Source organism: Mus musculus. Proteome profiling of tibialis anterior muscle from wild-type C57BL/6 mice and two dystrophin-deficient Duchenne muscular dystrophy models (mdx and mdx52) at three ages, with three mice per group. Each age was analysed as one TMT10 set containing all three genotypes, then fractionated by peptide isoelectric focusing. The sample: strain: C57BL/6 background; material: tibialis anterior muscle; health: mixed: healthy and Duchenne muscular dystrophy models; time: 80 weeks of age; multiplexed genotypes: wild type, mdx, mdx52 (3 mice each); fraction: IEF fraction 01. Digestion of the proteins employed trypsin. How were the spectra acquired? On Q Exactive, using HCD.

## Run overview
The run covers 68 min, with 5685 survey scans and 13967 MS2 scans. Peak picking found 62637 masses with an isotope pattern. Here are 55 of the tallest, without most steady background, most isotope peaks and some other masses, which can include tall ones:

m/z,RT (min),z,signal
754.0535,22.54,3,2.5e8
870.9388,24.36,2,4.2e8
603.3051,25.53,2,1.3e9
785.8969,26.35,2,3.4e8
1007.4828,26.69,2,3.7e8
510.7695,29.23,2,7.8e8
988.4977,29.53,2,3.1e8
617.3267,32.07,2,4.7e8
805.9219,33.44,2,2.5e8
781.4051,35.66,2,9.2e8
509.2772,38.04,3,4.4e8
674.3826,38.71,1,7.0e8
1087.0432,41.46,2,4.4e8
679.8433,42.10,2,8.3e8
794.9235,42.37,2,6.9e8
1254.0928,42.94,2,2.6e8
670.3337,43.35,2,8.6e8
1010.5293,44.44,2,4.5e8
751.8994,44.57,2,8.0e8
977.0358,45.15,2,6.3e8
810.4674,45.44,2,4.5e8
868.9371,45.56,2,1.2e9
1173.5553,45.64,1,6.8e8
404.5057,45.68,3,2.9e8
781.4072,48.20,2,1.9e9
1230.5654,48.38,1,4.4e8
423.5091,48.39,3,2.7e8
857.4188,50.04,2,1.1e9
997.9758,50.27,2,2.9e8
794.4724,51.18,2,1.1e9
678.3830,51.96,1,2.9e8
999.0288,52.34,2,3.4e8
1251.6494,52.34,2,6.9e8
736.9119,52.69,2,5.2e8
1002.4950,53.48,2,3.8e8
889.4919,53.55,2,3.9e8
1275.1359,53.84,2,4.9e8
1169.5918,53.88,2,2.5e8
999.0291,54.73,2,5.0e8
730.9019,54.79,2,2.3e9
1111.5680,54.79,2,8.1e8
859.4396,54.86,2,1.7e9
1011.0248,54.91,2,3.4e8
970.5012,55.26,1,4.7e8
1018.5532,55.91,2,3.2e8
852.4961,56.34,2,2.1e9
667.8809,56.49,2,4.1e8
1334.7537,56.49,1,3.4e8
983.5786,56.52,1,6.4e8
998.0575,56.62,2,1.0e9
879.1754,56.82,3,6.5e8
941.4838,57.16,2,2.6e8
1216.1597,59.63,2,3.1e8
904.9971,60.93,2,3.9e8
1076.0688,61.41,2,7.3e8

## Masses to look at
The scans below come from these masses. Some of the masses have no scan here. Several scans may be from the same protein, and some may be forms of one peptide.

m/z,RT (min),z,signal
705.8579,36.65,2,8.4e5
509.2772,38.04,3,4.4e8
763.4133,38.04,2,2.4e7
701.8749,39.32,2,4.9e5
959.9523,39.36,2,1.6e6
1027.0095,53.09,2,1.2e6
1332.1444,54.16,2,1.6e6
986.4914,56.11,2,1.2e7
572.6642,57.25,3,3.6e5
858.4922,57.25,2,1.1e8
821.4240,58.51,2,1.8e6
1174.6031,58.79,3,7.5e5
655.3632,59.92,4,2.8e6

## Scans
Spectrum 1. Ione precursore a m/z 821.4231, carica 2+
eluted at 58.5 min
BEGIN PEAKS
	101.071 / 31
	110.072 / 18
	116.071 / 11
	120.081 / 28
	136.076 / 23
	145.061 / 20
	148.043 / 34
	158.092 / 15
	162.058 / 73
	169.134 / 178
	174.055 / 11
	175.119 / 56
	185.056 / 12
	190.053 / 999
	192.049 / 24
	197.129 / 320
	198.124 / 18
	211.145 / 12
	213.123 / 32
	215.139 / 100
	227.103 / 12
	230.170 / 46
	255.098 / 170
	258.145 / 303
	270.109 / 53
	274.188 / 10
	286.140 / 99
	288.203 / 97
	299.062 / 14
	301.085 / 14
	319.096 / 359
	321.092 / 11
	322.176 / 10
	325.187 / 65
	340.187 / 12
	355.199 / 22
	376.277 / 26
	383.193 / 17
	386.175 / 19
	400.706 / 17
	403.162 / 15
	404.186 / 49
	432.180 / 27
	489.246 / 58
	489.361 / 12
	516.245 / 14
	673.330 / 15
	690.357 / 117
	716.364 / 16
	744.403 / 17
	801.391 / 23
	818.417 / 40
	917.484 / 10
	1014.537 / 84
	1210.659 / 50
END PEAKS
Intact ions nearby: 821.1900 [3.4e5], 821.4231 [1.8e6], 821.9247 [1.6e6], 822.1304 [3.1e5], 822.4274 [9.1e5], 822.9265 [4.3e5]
Assignment: (ac)-M(ox)ELSADYLREK(tmt)
Confidence: 90%
Annotation:
  190.053 b1
  319.096 b2
  255.098 b2-CH4SO
  162.058 a1
  1210.659 y8
  404.186 a3
  230.170 whole tag
  432.180 b3
  376.277 y1
  136.076 imm Y
  301.085 b2-H2O

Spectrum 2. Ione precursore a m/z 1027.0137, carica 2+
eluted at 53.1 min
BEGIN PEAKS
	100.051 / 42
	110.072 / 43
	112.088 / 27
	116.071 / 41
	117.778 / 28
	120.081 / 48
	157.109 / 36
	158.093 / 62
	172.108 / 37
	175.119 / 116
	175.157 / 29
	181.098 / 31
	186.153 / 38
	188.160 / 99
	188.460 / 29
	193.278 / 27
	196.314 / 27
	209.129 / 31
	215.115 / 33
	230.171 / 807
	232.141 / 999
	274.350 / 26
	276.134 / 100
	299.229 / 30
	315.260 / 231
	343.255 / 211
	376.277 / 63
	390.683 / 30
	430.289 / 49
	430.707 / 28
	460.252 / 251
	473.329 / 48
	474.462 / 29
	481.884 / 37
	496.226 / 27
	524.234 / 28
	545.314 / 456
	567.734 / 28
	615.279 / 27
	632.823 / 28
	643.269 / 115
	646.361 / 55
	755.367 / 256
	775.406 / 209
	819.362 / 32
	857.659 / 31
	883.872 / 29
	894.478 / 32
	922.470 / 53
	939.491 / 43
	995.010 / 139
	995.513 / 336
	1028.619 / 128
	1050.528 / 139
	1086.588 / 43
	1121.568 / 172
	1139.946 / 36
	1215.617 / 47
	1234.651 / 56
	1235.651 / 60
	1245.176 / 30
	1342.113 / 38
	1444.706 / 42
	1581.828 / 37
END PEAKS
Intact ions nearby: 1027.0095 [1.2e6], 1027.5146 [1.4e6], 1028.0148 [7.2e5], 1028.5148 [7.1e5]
Assignment: (tmt)-ISDTEFQALPM(ox)DLDGR
Confidence: 99%
Annotation:
  232.141 y2
  230.171 whole tag
  545.314 b3
  755.367 y7-CH4SO
  460.252 y4
  315.260 a1
  343.255 b1
  775.406 b5
  1121.568 b8
  995.010 precursor-CH4SO 2+
  1050.528 b7
  175.119 y1
  276.134 internal FQ
  158.093 y1-NH3
  1235.651 b9 isotope
  1234.651 b9
  646.361 b4
  922.470 b6
  430.289 b2
  120.081 imm F
  939.491 y9-CH4SO
  1444.706 y13-CH4SO
  157.109 y1-H2O
  215.115 y2-NH3
  819.362 y7
  894.478 a6
  112.088 imm R-NH3

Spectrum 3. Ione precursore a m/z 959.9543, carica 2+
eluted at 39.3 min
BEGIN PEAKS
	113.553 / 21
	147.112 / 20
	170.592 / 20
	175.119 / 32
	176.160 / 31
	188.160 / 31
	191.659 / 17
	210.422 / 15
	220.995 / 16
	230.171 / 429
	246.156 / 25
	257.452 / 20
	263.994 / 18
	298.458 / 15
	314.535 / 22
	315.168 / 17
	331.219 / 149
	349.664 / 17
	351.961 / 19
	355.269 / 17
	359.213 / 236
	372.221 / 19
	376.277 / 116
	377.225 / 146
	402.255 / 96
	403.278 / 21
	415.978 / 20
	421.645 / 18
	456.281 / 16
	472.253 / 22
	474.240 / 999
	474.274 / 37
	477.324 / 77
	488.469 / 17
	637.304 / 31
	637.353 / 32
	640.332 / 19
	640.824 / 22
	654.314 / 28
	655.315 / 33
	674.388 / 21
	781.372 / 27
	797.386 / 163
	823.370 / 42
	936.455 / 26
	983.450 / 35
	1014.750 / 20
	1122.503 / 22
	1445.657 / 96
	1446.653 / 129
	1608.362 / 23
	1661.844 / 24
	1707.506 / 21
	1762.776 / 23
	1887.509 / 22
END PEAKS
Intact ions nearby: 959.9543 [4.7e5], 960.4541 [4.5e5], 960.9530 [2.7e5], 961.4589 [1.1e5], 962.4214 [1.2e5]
Assignment: (tmt)-EN(deam)YGELADC(cam)C(cam)TK(tmt)
Confidence: 99%
Annotation:
  474.240 b2
  230.171 whole tag
  359.213 b1
  797.386 y4
  331.219 a1
  1446.653 y10 isotope
  376.277 y1
  1445.657 y10
  477.324 y2
  823.370 b5
  983.450 y6
  637.353 y3
  637.304 b3
  936.455 b6

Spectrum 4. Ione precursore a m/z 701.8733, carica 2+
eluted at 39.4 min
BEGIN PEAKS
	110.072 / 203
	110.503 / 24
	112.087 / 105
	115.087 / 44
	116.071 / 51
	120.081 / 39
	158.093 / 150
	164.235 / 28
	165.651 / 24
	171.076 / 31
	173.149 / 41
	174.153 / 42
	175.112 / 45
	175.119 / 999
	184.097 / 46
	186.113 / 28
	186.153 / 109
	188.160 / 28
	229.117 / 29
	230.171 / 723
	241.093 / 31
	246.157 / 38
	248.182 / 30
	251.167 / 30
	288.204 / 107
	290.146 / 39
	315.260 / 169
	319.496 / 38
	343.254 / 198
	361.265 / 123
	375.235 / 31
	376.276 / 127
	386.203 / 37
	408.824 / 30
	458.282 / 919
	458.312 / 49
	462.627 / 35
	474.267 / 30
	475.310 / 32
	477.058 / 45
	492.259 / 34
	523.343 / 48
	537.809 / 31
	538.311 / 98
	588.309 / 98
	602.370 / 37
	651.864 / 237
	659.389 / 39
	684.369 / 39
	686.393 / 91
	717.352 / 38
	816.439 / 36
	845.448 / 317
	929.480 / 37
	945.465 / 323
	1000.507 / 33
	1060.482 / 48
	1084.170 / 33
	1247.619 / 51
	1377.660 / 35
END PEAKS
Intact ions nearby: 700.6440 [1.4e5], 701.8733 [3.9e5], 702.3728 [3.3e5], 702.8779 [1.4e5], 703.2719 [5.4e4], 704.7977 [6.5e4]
Assignment: (tmt)-VEVEEDGQLR
Confidence: 95%
Annotation:
  175.119 y1
  458.282 b2
  230.171 whole tag
  945.465 y8
  158.093 y1-NH3
  288.204 y2
  112.087 imm R-NH3
  588.309 y5
  686.393 b4
  717.352 y6
  229.117 internal EV

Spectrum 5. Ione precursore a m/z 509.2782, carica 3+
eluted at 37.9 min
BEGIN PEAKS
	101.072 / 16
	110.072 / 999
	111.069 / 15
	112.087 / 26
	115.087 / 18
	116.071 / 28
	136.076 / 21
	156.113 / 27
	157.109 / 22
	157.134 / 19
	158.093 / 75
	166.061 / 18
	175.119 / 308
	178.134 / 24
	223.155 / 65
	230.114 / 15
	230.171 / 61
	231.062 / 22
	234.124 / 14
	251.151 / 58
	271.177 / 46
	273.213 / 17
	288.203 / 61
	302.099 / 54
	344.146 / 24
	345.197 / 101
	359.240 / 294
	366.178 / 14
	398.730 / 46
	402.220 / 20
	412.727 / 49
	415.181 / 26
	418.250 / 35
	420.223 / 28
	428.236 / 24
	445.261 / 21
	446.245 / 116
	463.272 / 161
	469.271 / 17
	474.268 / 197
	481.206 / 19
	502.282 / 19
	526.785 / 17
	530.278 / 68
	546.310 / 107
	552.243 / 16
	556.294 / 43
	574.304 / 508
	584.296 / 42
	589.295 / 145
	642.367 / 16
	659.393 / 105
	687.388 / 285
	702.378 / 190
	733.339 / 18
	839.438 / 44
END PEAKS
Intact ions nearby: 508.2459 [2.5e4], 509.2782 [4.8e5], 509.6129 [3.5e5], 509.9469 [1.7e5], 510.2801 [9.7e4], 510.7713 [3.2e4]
Assignment: (tmt)-DTQLHLDDALR
Confidence: 99%
Annotation:
  110.072 imm H
  574.304 b3
  175.119 y1
  359.240 y3
  687.388 b4
  474.268 y4
  702.378 y6
  589.295 y5
  446.245 b2
  546.310 a3
  659.393 a4
  345.197 b1
  158.093 y1-NH3
  223.155 internal LH-CO
  230.171 whole tag
  288.203 y2
  251.151 internal LH
  302.099 internal DDA
  412.727 b5 2+
  271.177 y2-NH3
  839.438 y7
  556.294 b3-H2O
  584.296 b8 2+
  418.250 a2
  420.223 y7 2+
  112.087 imm R-NH3
  415.181 internal LDDA
  428.236 b2-H2O
  344.146 internal LDD
  231.062 internal DD
  157.109 y1-H2O
  481.206 internal HLDD
  526.785 b7 2+
  469.271 b6 2+
  101.072 imm Q
  230.114 internal TQ
  366.178 internal HLD

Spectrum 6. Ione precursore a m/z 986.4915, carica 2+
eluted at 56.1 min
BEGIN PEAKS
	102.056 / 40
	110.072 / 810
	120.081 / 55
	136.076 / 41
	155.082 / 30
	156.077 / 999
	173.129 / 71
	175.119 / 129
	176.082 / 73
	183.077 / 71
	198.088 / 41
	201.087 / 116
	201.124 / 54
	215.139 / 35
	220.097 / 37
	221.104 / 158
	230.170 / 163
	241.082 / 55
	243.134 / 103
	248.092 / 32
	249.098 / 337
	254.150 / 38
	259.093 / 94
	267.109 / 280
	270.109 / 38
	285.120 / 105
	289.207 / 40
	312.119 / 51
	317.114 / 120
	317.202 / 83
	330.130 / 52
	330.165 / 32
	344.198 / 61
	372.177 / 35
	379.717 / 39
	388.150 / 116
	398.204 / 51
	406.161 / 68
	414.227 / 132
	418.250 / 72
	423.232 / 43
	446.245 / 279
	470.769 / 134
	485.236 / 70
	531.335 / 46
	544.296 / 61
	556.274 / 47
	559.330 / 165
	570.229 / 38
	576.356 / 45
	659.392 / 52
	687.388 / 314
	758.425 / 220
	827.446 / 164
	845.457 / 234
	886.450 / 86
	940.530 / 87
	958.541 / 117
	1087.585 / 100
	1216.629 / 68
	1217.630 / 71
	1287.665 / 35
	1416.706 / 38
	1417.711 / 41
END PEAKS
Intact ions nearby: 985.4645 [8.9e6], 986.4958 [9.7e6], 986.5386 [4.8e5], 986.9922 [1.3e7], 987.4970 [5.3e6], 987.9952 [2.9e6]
Assignment: (tmt)-SELQASLEEAEASLEH
Confidence: 99%
Annotation:
  156.077 y1
  110.072 imm H
  687.388 b4
  267.109 y2-H2O
  446.245 b2
  845.457 b6
  758.425 b5
  559.330 b3
  827.446 b6-H2O
  230.170 whole tag
  958.541 b7
  201.087 internal EA
  285.120 y2
  243.134 internal EL
  1087.585 b8
  259.093 internal EE
  940.530 b7-H2O
  317.202 b1
  418.250 a2
  183.077 internal EA-H2O
  1217.630 b9 isotope
  173.129 internal SL-CO
  485.236 y4
  1216.629 b9
  241.082 internal EE-H2O
  201.124 internal SL
  659.392 a4
  330.130 internal EEA
  398.204 y3
  312.119 internal EEA-H2O
  556.274 y5
  531.335 a3
  1417.711 b11 isotope
  289.207 a1
  102.056 imm E
  1416.706 b11
  215.139 internal EL-CO
  1287.665 b10
  372.177 internal LEE
  330.165 internal SLE

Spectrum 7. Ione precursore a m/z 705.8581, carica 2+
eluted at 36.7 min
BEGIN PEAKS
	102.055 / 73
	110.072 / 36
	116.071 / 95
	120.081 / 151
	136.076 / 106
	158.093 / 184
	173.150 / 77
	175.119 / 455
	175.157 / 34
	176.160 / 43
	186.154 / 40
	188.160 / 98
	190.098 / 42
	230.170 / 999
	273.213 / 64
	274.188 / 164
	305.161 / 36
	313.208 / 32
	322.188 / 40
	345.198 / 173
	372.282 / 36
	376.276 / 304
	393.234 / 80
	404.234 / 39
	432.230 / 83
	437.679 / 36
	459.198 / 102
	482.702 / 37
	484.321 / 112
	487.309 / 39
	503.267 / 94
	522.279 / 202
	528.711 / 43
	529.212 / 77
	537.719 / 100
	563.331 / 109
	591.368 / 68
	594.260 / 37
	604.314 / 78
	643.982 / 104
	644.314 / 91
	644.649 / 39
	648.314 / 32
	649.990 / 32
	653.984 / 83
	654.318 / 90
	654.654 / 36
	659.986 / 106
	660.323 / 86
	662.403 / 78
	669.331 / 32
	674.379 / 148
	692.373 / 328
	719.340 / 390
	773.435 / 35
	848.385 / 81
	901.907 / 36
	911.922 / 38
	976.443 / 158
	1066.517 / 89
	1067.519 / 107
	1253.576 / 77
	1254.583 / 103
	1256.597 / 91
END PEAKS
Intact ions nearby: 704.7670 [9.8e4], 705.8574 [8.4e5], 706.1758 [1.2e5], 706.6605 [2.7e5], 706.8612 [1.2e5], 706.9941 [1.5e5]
Assignment: (tmt)-DSATDEQLFR
Confidence: 99%
Annotation:
  230.170 whole tag
  175.119 y1
  719.340 b5
  692.373 y5
  158.093 y1-NH3
  345.198 b1
  976.443 b7
  120.081 imm F
  563.331 y4
  1067.519 y9 isotope
  503.267 b3
  1066.517 y9
  432.230 b2
  848.385 b6
  604.314 b4
  102.055 imm E
  322.188 y2
  404.234 a2
  305.161 y2-NH3

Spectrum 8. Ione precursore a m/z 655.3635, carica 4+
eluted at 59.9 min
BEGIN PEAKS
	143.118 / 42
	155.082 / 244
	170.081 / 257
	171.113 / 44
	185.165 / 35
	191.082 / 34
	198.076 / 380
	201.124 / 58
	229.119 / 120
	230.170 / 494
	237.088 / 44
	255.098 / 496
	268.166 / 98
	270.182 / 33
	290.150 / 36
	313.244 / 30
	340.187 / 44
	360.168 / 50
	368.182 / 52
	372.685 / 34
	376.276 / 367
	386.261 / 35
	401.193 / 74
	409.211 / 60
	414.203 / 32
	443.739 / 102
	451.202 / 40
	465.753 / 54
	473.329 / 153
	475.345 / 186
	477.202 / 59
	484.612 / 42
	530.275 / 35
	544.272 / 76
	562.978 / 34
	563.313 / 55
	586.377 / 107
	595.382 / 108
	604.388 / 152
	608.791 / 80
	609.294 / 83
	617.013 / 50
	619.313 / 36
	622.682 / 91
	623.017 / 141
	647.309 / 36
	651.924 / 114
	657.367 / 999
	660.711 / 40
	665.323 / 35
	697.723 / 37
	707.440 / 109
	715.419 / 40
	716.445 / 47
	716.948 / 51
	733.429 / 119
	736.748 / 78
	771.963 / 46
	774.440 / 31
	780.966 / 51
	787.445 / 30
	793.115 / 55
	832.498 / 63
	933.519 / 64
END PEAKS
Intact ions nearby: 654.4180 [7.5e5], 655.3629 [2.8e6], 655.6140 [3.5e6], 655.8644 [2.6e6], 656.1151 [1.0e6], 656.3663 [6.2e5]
Assignment: no confident match

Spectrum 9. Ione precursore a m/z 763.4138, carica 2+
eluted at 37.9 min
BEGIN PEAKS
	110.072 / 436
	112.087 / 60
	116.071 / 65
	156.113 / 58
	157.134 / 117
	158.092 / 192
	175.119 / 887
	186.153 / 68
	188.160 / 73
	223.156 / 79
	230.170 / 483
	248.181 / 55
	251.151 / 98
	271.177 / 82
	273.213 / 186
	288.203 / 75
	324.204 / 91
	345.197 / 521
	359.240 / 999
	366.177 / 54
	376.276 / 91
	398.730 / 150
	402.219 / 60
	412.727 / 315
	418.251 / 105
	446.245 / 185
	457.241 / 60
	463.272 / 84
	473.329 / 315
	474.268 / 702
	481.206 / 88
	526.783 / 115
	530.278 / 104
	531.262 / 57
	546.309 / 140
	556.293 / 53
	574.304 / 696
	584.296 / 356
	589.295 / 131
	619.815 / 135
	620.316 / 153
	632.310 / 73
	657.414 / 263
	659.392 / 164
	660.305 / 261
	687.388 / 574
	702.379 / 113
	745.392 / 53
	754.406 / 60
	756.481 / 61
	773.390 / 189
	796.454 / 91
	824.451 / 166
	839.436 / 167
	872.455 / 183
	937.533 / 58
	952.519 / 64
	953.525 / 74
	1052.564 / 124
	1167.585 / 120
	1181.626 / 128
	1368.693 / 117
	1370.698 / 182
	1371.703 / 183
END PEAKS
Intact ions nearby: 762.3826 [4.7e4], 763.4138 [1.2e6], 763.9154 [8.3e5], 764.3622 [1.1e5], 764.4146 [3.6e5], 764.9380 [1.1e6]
Same neutral mass as scan 5, in a different charge state and at about the same time. Recurring here: scan 5's b8 2+, y1, y2, y3, y4, y5, y6 and y7.
Assignment: (tmt)-DTQLHLDDALR
Confidence: 99%
Annotation:
  359.240 y3
  175.119 y1
  474.268 y4
  574.304 b3
  687.388 b4
  345.197 b1
  230.170 whole tag
  110.072 imm H
  584.296 b8 2+
  412.727 b5 2+
  158.092 y1-NH3
  446.245 b2
  839.436 y7
  824.451 b5
  659.392 a4
  620.316 b9 2+ isotope
  546.309 a3
  619.815 b9 2+
  589.295 y5
  1181.626 y10
  1052.564 b7
  1167.585 b8
  526.783 b7 2+
  702.379 y6
  418.251 a2
  251.151 internal LH
  796.454 a5
  481.206 internal HLDD
  271.177 y2-NH3
  223.156 internal LH-CO
  288.203 y2
  953.525 y8 isotope
  952.519 y8
  112.087 imm R-NH3
  754.406 precursor-H2O 2+
  457.241 y4-NH3
  937.533 b6
  366.177 internal HLD
  556.293 b3-H2O

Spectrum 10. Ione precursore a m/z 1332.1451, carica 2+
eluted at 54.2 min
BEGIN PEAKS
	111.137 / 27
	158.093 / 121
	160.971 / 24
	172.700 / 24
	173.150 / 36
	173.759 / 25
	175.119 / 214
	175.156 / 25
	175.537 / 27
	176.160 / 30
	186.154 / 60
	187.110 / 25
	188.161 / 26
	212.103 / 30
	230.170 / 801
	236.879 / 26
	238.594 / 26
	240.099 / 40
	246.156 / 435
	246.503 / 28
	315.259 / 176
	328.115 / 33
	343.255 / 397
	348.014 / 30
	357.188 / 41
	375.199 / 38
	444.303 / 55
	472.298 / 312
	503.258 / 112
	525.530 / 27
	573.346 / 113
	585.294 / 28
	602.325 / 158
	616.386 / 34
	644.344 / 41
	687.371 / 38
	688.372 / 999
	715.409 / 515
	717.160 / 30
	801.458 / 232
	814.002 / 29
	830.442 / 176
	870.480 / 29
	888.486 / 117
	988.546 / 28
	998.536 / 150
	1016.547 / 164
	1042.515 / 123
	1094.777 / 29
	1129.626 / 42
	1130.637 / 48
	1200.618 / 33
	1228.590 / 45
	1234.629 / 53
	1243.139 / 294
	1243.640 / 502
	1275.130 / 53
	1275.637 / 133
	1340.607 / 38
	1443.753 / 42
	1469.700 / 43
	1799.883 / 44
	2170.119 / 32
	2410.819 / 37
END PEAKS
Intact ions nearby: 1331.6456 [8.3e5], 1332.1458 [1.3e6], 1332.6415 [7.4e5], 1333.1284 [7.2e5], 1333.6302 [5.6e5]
Assignment: (tmt)-LETDISQIQGEM(ox)EDIVQEARN
Confidence: 70%
Annotation:
  688.372 b4
  230.170 whole tag
  343.255 b1
  472.298 b2
  801.458 b5
  315.259 a1
  1016.547 b7
  998.536 b7-H2O
  888.486 b6
  573.346 b3
  444.303 a2
  1130.637 b8 isotope
  1129.626 b8
  1443.753 b11
  357.188 internal EAR
  870.480 b6-H2O
  988.546 a7

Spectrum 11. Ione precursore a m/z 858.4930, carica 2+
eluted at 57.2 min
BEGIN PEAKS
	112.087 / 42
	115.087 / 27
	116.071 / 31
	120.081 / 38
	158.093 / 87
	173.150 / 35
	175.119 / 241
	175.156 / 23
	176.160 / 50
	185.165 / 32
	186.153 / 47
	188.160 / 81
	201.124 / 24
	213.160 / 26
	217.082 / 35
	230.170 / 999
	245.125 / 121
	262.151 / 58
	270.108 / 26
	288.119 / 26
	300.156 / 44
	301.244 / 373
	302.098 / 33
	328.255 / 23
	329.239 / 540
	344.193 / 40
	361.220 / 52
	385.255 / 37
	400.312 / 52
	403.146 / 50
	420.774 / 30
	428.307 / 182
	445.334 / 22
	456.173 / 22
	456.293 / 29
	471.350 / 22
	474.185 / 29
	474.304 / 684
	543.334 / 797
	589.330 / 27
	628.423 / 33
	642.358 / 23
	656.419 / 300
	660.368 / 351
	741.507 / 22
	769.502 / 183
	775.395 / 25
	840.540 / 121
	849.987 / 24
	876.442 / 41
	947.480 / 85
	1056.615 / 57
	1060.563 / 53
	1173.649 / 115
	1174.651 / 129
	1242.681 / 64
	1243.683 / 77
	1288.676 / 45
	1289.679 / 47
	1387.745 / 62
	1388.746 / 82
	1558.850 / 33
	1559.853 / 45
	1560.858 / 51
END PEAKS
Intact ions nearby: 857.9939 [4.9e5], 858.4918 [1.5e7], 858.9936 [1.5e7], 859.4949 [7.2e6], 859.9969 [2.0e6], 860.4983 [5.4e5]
Assignment: (tmt)-VVDLLATDADIVSR
Confidence: 99%
Annotation:
  230.170 whole tag
  543.334 b3
  474.304 y4
  329.239 b1
  301.244 a1
  660.368 y6
  656.419 b4
  175.119 y1
  769.502 b5
  428.307 b2
  1174.651 y11 isotope
  245.125 y2-NH3
  840.540 b6
  1173.649 y11
  158.093 y1-NH3
  947.480 y9
  1388.746 y13 isotope
  1243.683 b10 isotope
  1242.681 b10
  1387.745 y13
  262.151 y2
  1056.615 b8
  1060.563 y10
  400.312 a2
  361.220 y3
  403.146 internal TDAD
  1289.679 y12 isotope
  1288.676 y12
  300.156 internal ADI
  112.087 imm R-NH3
  876.442 y8
  344.193 y3-NH3
  217.082 internal TD
  302.098 internal DAD
  628.423 a4
  185.165 internal IV-CO
  456.293 y4-H2O
  589.330 y5
  288.119 internal ATD
  213.160 internal IV
  270.108 internal ATD-H2O
  775.395 y7
  642.358 y6-H2O
  741.507 a5

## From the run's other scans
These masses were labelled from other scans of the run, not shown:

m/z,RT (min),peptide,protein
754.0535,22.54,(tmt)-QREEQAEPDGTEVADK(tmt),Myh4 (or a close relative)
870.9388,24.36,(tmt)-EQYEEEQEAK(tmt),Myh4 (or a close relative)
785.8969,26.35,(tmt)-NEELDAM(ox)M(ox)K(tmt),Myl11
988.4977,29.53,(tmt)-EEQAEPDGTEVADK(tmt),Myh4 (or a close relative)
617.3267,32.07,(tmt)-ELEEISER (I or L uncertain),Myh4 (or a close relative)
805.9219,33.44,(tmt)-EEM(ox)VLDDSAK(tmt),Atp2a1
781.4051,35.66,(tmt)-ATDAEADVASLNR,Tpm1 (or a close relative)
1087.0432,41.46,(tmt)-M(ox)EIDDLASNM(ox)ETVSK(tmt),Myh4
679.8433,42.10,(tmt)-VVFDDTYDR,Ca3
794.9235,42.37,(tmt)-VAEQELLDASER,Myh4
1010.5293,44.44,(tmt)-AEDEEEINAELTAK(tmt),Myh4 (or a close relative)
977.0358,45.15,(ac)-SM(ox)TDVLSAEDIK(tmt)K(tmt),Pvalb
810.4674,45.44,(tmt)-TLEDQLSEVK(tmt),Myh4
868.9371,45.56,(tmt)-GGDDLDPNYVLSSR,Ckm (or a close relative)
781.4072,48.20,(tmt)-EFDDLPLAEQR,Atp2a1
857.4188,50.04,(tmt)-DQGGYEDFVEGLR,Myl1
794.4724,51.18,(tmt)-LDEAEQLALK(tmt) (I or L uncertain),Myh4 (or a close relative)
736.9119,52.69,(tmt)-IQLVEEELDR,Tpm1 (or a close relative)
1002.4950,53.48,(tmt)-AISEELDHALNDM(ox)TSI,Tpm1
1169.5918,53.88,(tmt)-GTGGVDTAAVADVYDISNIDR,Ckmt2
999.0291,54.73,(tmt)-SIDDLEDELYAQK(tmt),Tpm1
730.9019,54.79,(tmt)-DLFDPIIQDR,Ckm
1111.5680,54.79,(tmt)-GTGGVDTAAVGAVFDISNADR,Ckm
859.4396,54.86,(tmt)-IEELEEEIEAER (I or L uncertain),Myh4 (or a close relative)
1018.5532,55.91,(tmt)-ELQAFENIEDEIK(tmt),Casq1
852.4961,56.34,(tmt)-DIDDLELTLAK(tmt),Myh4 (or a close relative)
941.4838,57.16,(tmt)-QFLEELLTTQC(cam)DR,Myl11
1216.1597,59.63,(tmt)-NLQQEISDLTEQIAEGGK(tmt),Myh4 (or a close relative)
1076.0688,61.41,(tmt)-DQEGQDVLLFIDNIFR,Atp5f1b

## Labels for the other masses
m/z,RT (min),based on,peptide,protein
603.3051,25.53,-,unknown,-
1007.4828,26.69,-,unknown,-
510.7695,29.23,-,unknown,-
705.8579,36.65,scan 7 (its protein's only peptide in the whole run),(tmt)-DSATDEQLFR,Rabggta (rests on one peptide)
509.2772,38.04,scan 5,(tmt)-DTQLHLDDALR,Myh4 (or a close relative)
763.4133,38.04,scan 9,(tmt)-DTQLHLDDALR,Myh4 (or a close relative)
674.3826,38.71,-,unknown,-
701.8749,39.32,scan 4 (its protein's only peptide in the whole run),(tmt)-VEVEEDGQLR,Dnajb8 (rests on one peptide)
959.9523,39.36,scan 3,(tmt)-EN(deam)YGELADC(cam)C(cam)TK(tmt),Alb
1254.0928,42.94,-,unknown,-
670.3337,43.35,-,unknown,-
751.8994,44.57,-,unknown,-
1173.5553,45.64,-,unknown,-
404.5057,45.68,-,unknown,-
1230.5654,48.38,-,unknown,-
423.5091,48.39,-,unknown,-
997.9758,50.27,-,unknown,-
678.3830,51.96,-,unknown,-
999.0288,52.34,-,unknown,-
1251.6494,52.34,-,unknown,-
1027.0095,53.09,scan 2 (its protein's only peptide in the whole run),(tmt)-ISDTEFQALPM(ox)DLDGR,Itga7 (rests on one peptide)
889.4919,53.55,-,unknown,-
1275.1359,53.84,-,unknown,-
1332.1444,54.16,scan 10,(tmt)-LETDISQIQGEM(ox)EDIVQEARN (uncertain),"Myh4 (or a close relative), if the peptide is right"
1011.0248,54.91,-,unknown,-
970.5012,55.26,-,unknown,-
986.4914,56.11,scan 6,(tmt)-SELQASLEEAEASLEH,Myh4
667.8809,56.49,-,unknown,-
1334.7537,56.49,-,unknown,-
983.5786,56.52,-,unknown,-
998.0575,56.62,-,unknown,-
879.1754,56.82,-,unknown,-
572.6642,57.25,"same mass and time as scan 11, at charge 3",(tmt)-VVDLLATDADIVSR,Adss1
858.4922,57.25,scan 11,(tmt)-VVDLLATDADIVSR,Adss1
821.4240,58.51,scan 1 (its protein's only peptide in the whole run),(ac)-M(ox)ELSADYLREK(tmt),Bola2 (rests on one peptide)
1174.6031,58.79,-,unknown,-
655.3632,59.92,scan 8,unknown,-
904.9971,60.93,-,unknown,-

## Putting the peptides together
- Scans 5, 6 and 9: 2 peptides of Myosin-4 (Myh4, Q5SX39). These scans cover residues 1542-1557 and 1656-1666 of its 1939 residues. 1 of the peptides could also come from a close relative. Scan 10 may belong here too.